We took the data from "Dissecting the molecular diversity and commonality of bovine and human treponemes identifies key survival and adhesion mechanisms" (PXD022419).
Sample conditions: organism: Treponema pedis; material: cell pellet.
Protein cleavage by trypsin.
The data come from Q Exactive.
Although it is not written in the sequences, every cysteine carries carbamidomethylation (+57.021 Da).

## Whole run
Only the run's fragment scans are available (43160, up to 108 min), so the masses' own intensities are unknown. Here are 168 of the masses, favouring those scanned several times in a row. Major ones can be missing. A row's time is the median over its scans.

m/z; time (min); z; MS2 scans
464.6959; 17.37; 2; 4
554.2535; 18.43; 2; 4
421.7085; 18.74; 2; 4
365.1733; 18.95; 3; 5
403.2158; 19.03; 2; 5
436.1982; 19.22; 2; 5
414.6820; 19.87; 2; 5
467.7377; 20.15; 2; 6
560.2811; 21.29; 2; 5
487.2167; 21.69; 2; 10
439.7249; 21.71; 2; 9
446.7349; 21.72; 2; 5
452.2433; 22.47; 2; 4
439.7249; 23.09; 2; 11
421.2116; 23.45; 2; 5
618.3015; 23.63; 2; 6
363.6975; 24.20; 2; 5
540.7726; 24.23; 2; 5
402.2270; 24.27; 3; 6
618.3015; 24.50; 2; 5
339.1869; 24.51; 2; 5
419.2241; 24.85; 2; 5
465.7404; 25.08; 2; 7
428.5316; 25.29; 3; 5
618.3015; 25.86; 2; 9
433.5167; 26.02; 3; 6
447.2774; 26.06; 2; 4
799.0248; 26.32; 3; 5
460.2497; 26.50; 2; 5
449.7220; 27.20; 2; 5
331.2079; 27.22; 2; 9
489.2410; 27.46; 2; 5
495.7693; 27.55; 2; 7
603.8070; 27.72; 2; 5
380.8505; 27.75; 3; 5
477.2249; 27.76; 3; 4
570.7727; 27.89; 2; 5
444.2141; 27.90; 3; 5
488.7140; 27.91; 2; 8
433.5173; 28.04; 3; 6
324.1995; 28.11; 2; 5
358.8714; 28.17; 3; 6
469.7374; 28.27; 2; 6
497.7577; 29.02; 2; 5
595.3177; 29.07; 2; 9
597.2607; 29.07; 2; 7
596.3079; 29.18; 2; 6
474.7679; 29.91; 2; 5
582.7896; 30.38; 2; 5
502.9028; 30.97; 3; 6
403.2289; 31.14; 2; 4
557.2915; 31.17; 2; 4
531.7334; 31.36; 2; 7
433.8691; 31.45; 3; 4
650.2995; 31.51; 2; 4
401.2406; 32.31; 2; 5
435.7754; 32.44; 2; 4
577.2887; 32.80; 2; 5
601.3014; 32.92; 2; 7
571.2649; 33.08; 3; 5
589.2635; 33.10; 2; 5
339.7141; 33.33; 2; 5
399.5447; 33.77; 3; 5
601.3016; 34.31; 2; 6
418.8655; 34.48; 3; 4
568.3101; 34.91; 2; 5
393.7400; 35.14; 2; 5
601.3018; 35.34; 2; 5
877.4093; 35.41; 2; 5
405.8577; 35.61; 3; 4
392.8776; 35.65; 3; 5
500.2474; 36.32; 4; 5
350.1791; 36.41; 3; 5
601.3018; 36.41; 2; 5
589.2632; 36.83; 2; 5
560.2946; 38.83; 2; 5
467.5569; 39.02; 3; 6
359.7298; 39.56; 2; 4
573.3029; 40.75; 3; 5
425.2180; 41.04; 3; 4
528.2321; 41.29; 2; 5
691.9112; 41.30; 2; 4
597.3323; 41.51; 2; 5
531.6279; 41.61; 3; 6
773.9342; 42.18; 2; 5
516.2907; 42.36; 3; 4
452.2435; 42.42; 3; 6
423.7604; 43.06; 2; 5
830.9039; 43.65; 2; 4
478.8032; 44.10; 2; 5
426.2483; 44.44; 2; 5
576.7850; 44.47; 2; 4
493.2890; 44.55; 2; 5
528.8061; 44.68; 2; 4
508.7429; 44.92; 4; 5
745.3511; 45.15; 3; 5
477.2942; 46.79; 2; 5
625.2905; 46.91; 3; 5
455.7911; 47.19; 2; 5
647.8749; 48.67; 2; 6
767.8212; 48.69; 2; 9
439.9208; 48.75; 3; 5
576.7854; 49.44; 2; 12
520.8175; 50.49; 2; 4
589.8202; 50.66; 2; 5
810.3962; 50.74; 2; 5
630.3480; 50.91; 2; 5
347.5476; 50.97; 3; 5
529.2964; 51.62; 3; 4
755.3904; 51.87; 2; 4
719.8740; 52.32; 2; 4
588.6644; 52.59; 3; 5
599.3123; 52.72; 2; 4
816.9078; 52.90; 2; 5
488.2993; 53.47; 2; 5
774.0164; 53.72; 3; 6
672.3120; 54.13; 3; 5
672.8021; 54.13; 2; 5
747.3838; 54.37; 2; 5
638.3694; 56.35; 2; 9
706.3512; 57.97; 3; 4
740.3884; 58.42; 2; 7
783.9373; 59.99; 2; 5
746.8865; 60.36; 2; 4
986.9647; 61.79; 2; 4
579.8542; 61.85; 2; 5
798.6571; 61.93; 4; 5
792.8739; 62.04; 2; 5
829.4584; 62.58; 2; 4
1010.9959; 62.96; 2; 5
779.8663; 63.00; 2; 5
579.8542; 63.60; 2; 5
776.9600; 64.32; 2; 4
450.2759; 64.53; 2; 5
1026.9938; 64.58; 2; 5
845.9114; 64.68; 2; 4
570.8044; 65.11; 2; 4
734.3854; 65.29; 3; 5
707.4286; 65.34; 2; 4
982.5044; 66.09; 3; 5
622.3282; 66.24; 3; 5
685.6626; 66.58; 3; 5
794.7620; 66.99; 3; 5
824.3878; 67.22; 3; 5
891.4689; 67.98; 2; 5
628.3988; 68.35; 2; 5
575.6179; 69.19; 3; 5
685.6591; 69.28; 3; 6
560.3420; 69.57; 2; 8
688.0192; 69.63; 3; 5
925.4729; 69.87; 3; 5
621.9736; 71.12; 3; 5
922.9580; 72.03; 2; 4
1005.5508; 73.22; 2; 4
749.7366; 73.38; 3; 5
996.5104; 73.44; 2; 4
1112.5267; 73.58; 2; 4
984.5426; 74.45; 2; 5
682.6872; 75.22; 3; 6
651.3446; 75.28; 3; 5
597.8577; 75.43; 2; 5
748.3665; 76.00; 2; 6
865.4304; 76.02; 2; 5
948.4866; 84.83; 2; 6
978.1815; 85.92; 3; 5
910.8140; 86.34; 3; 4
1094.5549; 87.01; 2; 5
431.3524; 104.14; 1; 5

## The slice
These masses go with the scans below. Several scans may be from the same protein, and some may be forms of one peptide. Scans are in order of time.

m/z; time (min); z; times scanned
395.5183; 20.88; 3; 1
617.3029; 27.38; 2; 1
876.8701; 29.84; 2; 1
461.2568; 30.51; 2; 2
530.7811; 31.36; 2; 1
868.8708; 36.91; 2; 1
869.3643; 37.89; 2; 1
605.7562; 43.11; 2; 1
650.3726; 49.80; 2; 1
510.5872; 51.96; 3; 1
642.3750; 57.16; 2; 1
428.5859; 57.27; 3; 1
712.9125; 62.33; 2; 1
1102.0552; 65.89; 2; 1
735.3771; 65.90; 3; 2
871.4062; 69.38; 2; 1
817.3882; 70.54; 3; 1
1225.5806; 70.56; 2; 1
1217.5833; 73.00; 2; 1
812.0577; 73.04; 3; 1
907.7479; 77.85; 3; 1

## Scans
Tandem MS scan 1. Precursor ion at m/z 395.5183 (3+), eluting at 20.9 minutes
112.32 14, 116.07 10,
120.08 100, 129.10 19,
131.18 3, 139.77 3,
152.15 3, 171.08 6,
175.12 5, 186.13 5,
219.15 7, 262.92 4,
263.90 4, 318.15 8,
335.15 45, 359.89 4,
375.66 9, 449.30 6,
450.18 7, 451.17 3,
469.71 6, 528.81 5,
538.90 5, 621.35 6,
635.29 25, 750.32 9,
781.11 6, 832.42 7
Sequence: VFSTDGKDCR
Chance of being right: 99%
Lower-ranked matches: none close
Fragment ions: 120.08 = imm(F); 335.15 = y2; 635.29 = y5; 750.32 = y6; 375.66 = y6++; 318.15 = y5++; 219.15 = a2; 450.18 = y3; 469.71 = y8++; 175.12 = y1

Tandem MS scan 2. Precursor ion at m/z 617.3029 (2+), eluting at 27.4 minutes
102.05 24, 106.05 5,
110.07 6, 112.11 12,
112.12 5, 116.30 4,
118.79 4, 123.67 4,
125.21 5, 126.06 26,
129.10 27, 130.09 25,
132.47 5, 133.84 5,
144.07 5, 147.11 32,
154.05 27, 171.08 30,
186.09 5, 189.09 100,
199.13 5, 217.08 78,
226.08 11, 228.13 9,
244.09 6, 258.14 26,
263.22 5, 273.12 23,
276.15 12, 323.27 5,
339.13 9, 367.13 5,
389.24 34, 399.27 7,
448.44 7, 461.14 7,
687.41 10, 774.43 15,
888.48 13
Sequence: SEENSANILEK
Chance of being right: 99%
Lower-ranked matches: none close
Fragment ions: 189.09 = a2; 217.08 = b2; 389.24 = y3; 147.11 = y1; 129.10 = y1-H2O; 258.14 = y2-H2O; 130.09 = y1-NH3; 102.05 = imm(E); 273.12 = int NSA; 774.43 = y7; 888.48 = y8; 276.15 = y2; 226.08 = int EN-H2O; 687.41 = y6; 228.13 = int NI; 244.09 = int EN; 186.09 = int AN

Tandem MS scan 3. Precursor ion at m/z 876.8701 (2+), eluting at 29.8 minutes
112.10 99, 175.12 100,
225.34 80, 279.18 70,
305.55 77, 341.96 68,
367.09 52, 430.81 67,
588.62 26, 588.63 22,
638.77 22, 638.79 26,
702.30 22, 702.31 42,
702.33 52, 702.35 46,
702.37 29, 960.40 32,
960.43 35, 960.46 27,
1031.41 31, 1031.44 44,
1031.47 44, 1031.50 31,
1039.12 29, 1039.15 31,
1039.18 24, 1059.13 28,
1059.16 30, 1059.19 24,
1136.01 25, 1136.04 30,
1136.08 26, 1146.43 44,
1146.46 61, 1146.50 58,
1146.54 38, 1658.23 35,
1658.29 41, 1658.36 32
Sequence: DSGSM[Oxidation]IDASGNPVNGCR
Chance of being right: 90%
Lower-ranked matches: none close
Fragment ions: 175.12 = y1; 1146.50 = y11; 702.33 = y6; 1031.47 = y10; 960.43 = y9

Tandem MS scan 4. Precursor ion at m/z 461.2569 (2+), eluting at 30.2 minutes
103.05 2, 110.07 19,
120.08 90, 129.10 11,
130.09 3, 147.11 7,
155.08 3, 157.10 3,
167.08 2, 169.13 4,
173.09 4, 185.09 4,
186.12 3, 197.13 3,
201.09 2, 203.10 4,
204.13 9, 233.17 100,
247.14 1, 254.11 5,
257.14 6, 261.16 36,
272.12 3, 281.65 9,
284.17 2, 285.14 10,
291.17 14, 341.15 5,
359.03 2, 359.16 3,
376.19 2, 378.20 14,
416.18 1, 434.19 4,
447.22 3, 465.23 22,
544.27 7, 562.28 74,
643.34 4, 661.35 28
Sequence: FIVPSSSGK
Chance of being right: 99%
Lower-ranked matches: none close
Fragment ions: 233.17 = a2; 120.08 = imm(F); 562.28 = y6; 261.16 = b2; 661.35 = y7; 465.23 = y5; 291.17 = y3; 378.20 = y4; 129.10 = y1-H2O; 281.65 = y6++; 204.13 = y2; 544.27 = y6-H2O; 147.11 = y1; 254.11 = int PSS-H2O; 185.09 = int PS; 169.13 = int VP-CO; 643.34 = y7-H2O; 130.09 = y1-NH3; 447.22 = y5-H2O; 197.13 = int VP; 359.16 = int PSSS; 186.12 = y2-H2O; 157.10 = int PS-CO; 272.12 = int PSS; 167.08 = int PS-H2O; 416.18 = int PSSSG

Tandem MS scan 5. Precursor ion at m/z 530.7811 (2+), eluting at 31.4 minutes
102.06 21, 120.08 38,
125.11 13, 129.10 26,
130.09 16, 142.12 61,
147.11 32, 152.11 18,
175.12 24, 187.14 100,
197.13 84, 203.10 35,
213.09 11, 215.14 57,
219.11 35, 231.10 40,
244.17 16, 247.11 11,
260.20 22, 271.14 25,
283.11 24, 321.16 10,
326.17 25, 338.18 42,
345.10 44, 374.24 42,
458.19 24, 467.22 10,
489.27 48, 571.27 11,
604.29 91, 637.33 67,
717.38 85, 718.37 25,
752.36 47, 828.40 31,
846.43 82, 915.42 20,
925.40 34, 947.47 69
Sequence: ITEIDDNLK
Chance of being right: 99%
Lower-ranked matches: none close
Fragment ions: 187.14 = a2; 604.29 = y5; 717.38 = y6; 197.13 = b2-H2O; 846.43 = y7; 947.47 = y8; 215.14 = b2; 489.27 = y4; 345.10 = int DDN; 374.24 = y3; 231.10 = int TE; 203.10 = int TE-CO; 147.11 = y1; 129.10 = y1-H2O; 326.17 = b3-H2O; 458.19 = int IDDN; 260.20 = y2; 102.06 = imm(E); 130.09 = y1-NH3; 213.09 = int TE-H2O

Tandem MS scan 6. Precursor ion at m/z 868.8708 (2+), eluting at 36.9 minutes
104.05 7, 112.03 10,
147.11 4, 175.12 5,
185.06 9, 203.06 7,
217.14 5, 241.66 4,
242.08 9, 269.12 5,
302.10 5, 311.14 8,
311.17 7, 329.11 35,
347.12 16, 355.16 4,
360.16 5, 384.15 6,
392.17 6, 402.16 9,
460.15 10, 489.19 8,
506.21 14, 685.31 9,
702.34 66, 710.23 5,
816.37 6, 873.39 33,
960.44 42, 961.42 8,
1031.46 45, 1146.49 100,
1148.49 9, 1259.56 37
Compared with scan 3, the neutral mass is about 16.00 Da lighter. Shared peaks include that scan's y1, y6, y9, y10 and y11.
Sequence: DSGSMIDASGNPVNGCR
Chance of being right: 99%
Lower-ranked matches: none close
Fragment ions: 1146.49 = y11; 702.34 = y6; 1031.46 = y10; 960.44 = y9; 1259.56 = y12; 329.11 = b4-H2O; 873.39 = y8; 347.12 = b4; 506.21 = y4; 460.15 = b5-H2O; 685.31 = y6-NH3; 242.08 = b3-H2O; 185.06 = b2-H2O; 489.19 = y4-NH3; 104.05 = imm(M); 203.06 = b2; 311.17 = int NPV; 392.17 = y3; 816.37 = y7; 175.12 = y1; 269.12 = int GNP; 360.16 = int MID

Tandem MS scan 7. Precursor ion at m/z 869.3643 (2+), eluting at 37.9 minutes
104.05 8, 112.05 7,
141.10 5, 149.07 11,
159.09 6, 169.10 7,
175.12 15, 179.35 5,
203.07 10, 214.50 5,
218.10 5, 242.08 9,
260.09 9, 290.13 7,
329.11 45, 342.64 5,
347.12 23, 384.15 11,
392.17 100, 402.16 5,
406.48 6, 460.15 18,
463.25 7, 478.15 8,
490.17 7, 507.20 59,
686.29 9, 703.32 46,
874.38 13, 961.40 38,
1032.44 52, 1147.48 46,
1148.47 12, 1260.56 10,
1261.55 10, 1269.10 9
Compared with scan 6, the neutral mass is about 0.99 Da heavier. Shared peaks include scan 6's b2, b4, y1 and y3. Moved by the same mass: that scan's y4 to 507.20, y6 to 703.32, y8 to 874.38, y10 to 1032.44, y11 to 1147.48.
Sequence: DSGSMIDASGNPVN[Deamidated]GCR
Chance of being right: 99%
Lower-ranked matches: none close
Fragment ions: 392.17 = y3; 507.20 = y4; 1032.44 = y10; 703.32 = y6; 1147.48 = y11; 329.11 = b4-H2O; 961.40 = y9; 347.12 = b4; 460.15 = b5-H2O; 175.12 = y1; 874.38 = y8; 203.07 = b2; 1260.56 = y12; 242.08 = b3-H2O; 260.09 = b3; 686.29 = y6-NH3; 104.05 = imm(M); 478.15 = b5; 490.17 = y4-NH3

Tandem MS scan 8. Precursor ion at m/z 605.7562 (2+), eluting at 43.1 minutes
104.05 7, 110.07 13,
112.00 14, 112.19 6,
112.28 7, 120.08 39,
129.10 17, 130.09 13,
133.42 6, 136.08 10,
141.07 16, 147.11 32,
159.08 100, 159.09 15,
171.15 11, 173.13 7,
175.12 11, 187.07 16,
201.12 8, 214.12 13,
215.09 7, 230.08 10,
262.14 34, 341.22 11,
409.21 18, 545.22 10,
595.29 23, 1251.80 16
Sequence: DADNAEWFDK
Chance of being right: 99%
Lower-ranked matches: none close
Fragment ions: 159.08 = a2; 120.08 = imm(F); 262.14 = y2; 147.11 = y1; 595.29 = y4; 409.21 = y3; 129.10 = y1-H2O; 187.07 = b2; 159.09 = imm(W); 130.09 = y1-NH3; 230.08 = int DN

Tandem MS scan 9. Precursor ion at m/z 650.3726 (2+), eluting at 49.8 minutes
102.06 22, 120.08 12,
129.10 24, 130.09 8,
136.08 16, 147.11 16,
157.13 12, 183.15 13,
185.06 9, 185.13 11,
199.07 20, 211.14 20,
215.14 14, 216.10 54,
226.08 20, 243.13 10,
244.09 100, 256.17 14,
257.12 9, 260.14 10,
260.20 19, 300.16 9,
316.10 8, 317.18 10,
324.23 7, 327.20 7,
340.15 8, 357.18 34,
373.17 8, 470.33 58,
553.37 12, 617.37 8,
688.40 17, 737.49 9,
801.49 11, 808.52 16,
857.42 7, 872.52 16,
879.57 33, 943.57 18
Sequence: NEIAALAM[Oxidation]PIIK
Chance of being right: 99%
Lower-ranked matches: none close
Fragment ions: 244.09 = b2; 470.33 = y4; 216.10 = a2; 357.18 = b3; 879.57 = y9-CH4SO; 129.10 = y1-H2O; 102.06 = imm(E); 211.14 = int PI; 226.08 = b2-H2O; 260.20 = y2; 943.57 = y9; 688.40 = y6; 147.11 = y1; 872.52 = y8; 808.52 = y8-CH4SO; 215.14 = int EI-CO; 256.17 = int IAA; 183.15 = int PI-CO; 157.13 = int IA-CO; 553.37 = y5-CH4SO; 185.13 = int IA; 801.49 = y7; 243.13 = int EI; 737.49 = y7-CH4SO; 340.15 = b3-NH3; 130.09 = y1-NH3; 617.37 = y5; 324.23 = int PII; 327.20 = int AALA

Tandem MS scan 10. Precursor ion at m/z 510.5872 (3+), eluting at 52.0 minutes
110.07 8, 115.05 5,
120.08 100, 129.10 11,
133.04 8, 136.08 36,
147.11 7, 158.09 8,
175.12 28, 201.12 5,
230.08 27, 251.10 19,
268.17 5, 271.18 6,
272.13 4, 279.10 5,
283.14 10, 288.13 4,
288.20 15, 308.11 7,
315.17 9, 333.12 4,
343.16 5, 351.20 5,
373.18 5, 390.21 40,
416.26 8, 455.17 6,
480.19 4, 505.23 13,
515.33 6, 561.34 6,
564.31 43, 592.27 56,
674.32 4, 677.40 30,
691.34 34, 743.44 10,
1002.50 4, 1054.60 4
Sequence: ITACFFVVSDTNR
Chance of being right: 90%
Lower-ranked matches: none close
Fragment ions: 120.08 = imm(F); 592.27 = y5; 390.21 = y3; 691.34 = y6; 175.12 = y1; 505.23 = y4; 133.04 = imm(C(cam)); 158.09 = y1-NH3; 308.11 = int CF; 455.17 = int CFF; 268.17 = b3-H2O; 373.18 = y3-NH3; 333.12 = int TAC; 674.32 = y6-NH3; 272.13 = y2-NH3; 480.19 = int TACF
Another precursor seems to contribute: GGDLIFEIR [z=2] - 115.05 = b2; 230.08 = b3; 288.20 = y2; 343.16 = b4; 564.31 = y4; 677.40 = y5

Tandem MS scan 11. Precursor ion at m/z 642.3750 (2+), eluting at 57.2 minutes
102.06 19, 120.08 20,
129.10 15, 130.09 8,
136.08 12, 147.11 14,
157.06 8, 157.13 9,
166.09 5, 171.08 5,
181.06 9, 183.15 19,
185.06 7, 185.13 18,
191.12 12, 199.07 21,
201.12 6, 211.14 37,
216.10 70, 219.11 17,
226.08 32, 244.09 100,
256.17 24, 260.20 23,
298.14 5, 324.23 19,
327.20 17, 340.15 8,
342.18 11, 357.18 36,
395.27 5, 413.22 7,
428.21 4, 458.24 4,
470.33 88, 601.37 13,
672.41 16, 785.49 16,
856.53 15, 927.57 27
Relative to scan 9, the neutral mass is about 16.00 Da lighter. Shared peaks include that scan's b2, b3, y1, y2 and y4. Shifted by that mass: that scan's y5 to 601.37, y6 to 672.41, y7 to 785.49, y8 to 856.53, y9 to 927.57.
Sequence: NEIAALAMPIIK
Chance of being right: 99%
Lower-ranked matches: none close
Fragment ions: 244.09 = b2; 470.33 = y4; 216.10 = a2; 211.14 = int PI; 357.18 = b3; 226.08 = b2-H2O; 927.57 = y9; 256.17 = int IAA; 260.20 = y2; 324.23 = int PII; 102.06 = imm(E); 183.15 = int PI-CO; 185.13 = int IA; 327.20 = int AALA; 785.49 = y7; 672.41 = y6; 129.10 = y1-H2O; 856.53 = y8; 147.11 = y1; 601.37 = y5; 342.18 = int MPI; 157.13 = int IA-CO; 130.09 = y1-NH3; 340.15 = b3-NH3; 413.22 = int LAMP; 428.21 = b4

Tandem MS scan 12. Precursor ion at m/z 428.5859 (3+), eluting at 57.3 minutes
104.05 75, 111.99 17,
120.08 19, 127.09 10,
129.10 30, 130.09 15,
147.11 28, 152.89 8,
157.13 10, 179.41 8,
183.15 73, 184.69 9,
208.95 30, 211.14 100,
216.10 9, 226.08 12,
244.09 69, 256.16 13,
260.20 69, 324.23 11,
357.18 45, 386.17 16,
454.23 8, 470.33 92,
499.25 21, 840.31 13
The same neutral mass as scan 11, in a different charge state and at about the same time. The peaks in common include scan 11's b2, b3, y1, y2 and y4.
Sequence: NEIAALAMPIIK
Chance of being right: 99%
Lower-ranked matches: none close
Fragment ions: 211.14 = int PI; 470.33 = y4; 104.05 = imm(M); 183.15 = int PI-CO; 244.09 = b2; 260.20 = y2; 357.18 = b3; 129.10 = y1-H2O; 147.11 = y1; 499.25 = b5; 130.09 = y1-NH3; 256.16 = int IAA; 226.08 = b2-H2O; 324.23 = int PII; 216.10 = a2

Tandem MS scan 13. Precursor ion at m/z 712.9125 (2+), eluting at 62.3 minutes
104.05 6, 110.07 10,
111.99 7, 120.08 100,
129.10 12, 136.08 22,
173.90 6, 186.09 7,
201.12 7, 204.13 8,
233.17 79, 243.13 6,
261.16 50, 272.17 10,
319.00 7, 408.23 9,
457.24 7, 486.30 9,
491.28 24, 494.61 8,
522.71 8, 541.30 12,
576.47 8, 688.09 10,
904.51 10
Sequence: FIFITGGVVSSLGK
Chance of being right: 90%
Lower-ranked matches: none close
Fragment ions: 120.08 = imm(F); 233.17 = a2; 261.16 = b2; 491.28 = y5; 129.10 = y1-H2O; 904.51 = y10; 408.23 = b3; 204.13 = y2; 201.12 = int SL

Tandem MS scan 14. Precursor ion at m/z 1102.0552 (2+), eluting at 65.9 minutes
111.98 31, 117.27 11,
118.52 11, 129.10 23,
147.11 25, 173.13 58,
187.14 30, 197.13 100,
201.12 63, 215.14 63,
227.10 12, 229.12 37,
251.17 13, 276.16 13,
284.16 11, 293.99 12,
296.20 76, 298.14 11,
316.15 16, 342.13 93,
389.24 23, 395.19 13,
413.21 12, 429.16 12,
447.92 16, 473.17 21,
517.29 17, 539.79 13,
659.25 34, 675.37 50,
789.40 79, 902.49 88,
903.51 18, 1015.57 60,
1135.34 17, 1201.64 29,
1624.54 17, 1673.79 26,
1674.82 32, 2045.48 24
Sequence: LTVESPEDMWILNSAQLEK
Chance of being right: 99%
Lower-ranked matches: none close
Fragment ions: 197.13 = b2-H2O; 342.13 = int PED; 902.49 = y8; 789.40 = y7; 296.20 = b3-H2O; 201.12 = int TV; 215.14 = b2; 1015.57 = y9; 173.13 = int TV-CO; 675.37 = y6; 229.12 = int VE; 659.25 = int PEDMW; 187.14 = a2; 1201.64 = y10; 1673.79 = y14; 147.11 = y1; 389.24 = y3; 129.10 = y1-H2O; 517.29 = y4; 316.15 = int VES; 276.16 = y2; 227.10 = int PE; 429.16 = int SPED; 298.14 = int VES-H2O

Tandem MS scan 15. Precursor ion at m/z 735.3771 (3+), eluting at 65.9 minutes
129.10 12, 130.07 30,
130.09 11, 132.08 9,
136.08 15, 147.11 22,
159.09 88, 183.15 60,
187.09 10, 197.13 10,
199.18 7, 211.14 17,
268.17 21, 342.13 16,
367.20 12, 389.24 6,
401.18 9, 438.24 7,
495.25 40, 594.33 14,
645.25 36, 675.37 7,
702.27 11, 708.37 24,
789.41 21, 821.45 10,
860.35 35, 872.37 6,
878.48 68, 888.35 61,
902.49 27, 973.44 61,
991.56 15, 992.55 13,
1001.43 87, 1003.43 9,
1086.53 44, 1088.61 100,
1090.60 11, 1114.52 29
Sequence: LTVESPEDMWILNSAQLEK as its M+1 isotope
Chance of being right: 80%
Lower-ranked matches: none close
Fragment ions: 159.09 = imm(W); 130.07 = y2-NH3++; 902.49 = y8; 147.11 = y1; 789.41 = y7; 342.13 = int PED; 129.10 = y1-H2O; 130.09 = y1-NH3; 197.13 = b2-H2O; 401.18 = int NSAQ; 675.37 = y6; 389.24 = y3

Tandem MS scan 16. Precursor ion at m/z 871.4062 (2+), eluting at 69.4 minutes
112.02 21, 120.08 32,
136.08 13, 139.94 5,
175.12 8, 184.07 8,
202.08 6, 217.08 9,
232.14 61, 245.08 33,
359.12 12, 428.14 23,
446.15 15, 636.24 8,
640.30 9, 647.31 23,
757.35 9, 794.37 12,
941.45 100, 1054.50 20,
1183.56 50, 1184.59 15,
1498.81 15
Sequence: DENSIEIFFSVNDGR
Chance of being right: 99%
Lower-ranked matches: none close
Fragment ions: 941.45 = y8; 232.14 = y2; 1183.56 = y10; 245.08 = b2; 120.08 = imm(F); 647.31 = y6; 428.14 = b4-H2O; 446.15 = b4; 359.12 = b3; 794.37 = y7; 217.08 = a2; 175.12 = y1; 184.07 = int NS-H2O; 202.08 = int NS

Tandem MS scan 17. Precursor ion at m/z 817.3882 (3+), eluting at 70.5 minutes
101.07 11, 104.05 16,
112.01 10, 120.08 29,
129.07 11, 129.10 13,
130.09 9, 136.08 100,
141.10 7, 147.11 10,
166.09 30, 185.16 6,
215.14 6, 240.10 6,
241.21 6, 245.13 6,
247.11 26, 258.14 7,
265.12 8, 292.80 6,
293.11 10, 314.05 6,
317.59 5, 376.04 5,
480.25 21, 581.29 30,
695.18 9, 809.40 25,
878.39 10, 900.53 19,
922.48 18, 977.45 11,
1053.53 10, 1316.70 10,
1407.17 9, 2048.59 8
Sequence: VM[Oxidation]LTDTSGGVYEQMLDITGFEK
Chance of being right: 90%
Lower-ranked matches: none close
Fragment ions: 136.08 = imm(Y); 581.29 = y5; 120.08 = imm(F); 247.11 = b2; 809.40 = y7; 480.25 = y4; 922.48 = y8; 104.05 = imm(M); 129.10 = y1-H2O; 101.07 = imm(Q); 977.45 = b10; 147.11 = y1; 293.11 = int YE; 1053.53 = y9; 878.39 = b9; 130.09 = y1-NH3; 265.12 = int YE-CO; 258.14 = y2-H2O; 215.14 = int LT; 245.13 = int ML

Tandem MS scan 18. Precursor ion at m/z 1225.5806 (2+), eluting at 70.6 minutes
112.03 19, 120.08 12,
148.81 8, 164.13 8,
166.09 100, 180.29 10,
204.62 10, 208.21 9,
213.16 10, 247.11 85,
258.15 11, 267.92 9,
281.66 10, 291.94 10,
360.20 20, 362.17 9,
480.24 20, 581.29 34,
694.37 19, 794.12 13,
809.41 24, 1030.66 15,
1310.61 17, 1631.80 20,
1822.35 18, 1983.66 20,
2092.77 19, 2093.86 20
The same neutral mass as scan 17, at another charge and at about the same time. Shared peaks include that scan's b2, y4, y5 and y7.
Sequence: VM[Oxidation]LTDTSGGVYEQMLDITGFEK
Chance of being right: 90%
Lower-ranked matches: none close
Fragment ions: 247.11 = b2; 581.29 = y5; 809.41 = y7; 360.20 = b3; 480.24 = y4; 694.37 = y6; 120.08 = imm(F); 258.15 = y2-H2O; 362.17 = int M[Oxidation]LT

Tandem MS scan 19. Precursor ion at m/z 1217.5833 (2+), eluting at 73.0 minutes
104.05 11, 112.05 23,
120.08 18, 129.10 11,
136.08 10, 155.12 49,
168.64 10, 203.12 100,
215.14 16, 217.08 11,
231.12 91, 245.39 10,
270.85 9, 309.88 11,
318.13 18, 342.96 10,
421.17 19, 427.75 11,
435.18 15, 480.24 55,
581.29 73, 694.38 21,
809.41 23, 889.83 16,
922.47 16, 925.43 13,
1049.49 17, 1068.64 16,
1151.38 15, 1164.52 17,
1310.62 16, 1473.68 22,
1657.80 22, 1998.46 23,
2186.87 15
Against scan 17, the neutral mass is about 15.99 Da lighter. Shared peaks include scan 17's y4, y5, y7 and y8. Moved by the same mass: scan 17's b2 to 231.12.
Sequence: VMLTDTSGGVYEQMLDITGFEK
Chance of being right: 90%
Lower-ranked matches: none close
Fragment ions: 203.12 = a2; 231.12 = b2; 581.29 = y5; 480.24 = y4; 809.41 = y7; 1473.68 = y12; 694.38 = y6; 421.17 = int YEQ; 318.13 = int TDT; 120.08 = imm(F); 1310.62 = y11; 215.14 = int LT; 922.47 = y8; 435.18 = int TGFE; 104.05 = imm(M); 217.08 = int TD; 129.10 = y1-H2O; 136.08 = imm(Y)

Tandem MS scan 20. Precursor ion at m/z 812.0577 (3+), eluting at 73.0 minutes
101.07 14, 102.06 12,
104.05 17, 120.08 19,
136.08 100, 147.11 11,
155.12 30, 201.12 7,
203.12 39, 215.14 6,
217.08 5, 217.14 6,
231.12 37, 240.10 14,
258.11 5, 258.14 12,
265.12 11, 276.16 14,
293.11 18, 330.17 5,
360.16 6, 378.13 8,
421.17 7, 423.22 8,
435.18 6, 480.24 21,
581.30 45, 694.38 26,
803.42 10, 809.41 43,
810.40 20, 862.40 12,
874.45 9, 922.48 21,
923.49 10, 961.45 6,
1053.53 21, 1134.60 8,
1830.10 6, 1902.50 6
The same neutral mass as scan 19, at another charge and at about the same time. The peaks in common include that scan's b2, y4, y5, y6, y7 and y8.
Sequence: VMLTDTSGGVYEQMLDITGFEK
Chance of being right: 99%
Lower-ranked matches: none close
Fragment ions: 136.08 = imm(Y); 581.30 = y5; 809.41 = y7; 203.12 = a2; 231.12 = b2; 694.38 = y6; 922.48 = y8; 1053.53 = y9; 480.24 = y4; 120.08 = imm(F); 293.11 = int YE; 104.05 = imm(M); 240.10 = int EQ-H2O; 276.16 = y2; 101.07 = imm(Q); 258.14 = y2-H2O; 862.40 = b9; 102.06 = imm(E); 147.11 = y1; 265.12 = int YE-CO; 423.22 = y3; 421.17 = int YEQ; 435.18 = int TGFE; 360.16 = int MLD; 215.14 = int LT; 258.11 = int EQ; 330.17 = int LTD; 217.08 = int TD

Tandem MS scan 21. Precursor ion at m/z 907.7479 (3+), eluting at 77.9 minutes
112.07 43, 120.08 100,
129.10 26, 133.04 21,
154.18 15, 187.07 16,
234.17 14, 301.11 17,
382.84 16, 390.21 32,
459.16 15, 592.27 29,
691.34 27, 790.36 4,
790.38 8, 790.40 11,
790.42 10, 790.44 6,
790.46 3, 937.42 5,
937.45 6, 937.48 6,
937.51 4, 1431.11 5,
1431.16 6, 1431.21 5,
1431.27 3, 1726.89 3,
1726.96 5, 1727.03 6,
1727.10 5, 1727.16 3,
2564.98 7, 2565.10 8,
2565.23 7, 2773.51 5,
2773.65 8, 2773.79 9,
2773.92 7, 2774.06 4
Relative to scan 10, the neutral mass is about 1191.48 Da heavier. Shared peaks include that scan's y3, y5 and y6.
Sequence: DADNAEWFDKITACFFVVSDTNR
Chance of being right: 90%
Lower-ranked matches: none close
Fragment ions: 120.08 = imm(F); 390.21 = y3; 592.27 = y5; 691.34 = y6; 133.04 = imm(C(cam)); 301.11 = int ADN; 187.07 = b2; 790.40 = y7; 937.48 = y8

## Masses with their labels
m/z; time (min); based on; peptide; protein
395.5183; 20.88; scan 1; VFSTDGKDCR; Lipoprotein (S6A389)
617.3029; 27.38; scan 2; SEENSANILEK; Lipoprotein (S6A389)
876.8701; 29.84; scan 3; DSGSM[Oxidation]IDASGNPVNGCR; Lipoprotein (S6A389)
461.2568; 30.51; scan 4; FIVPSSSGK; Lipoprotein (S6A389)
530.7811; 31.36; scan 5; ITEIDDNLK; Lipoprotein (S6A389)
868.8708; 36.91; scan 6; DSGSMIDASGNPVNGCR; Lipoprotein (S6A389)
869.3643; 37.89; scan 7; DSGSMIDASGNPVN[Deamidated]GCR; Lipoprotein (S6A389)
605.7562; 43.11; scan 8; DADNAEWFDK; Lipoprotein (S6A389)
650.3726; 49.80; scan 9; NEIAALAM[Oxidation]PIIK; Lipoprotein (S6A389)
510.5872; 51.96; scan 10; ITACFFVVSDTNR; Lipoprotein (S6A389)
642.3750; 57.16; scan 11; NEIAALAMPIIK; Lipoprotein (S6A389)
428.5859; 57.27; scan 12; NEIAALAMPIIK; Lipoprotein (S6A389)
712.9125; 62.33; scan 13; FIFITGGVVSSLGK; pyrG
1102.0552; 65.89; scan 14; LTVESPEDMWILNSAQLEK; Lipoprotein (S6A389)
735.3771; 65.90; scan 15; LTVESPEDMWILNSAQLEK as its M+1 isotope (uncertain); Lipoprotein (S6A389), if the peptide is right
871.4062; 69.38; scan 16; DENSIEIFFSVNDGR; Lipoprotein (S6A389)
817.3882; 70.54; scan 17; VM[Oxidation]LTDTSGGVYEQMLDITGFEK; Lipoprotein (S6A389)
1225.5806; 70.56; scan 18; VM[Oxidation]LTDTSGGVYEQMLDITGFEK; Lipoprotein (S6A389)
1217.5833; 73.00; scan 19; VMLTDTSGGVYEQMLDITGFEK; Lipoprotein (S6A389)
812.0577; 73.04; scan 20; VMLTDTSGGVYEQMLDITGFEK; Lipoprotein (S6A389)
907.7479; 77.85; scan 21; DADNAEWFDKITACFFVVSDTNR; Lipoprotein (S6A389)

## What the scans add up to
- Scans 1, 2, 3, 4, 5, 6, 7, 8, 9, 10, 11, 12, 14, 16, 17, 18, 19, 20 and 21: 12 peptides of Lipoprotein (TPE_0850, S6A389, Treponema pedis). These scans cover residues 85-112, 135-156, 163-173, 181-201, 206-220, 238-264 and 270-292 of its 311 residues. Scan 15 may belong here too.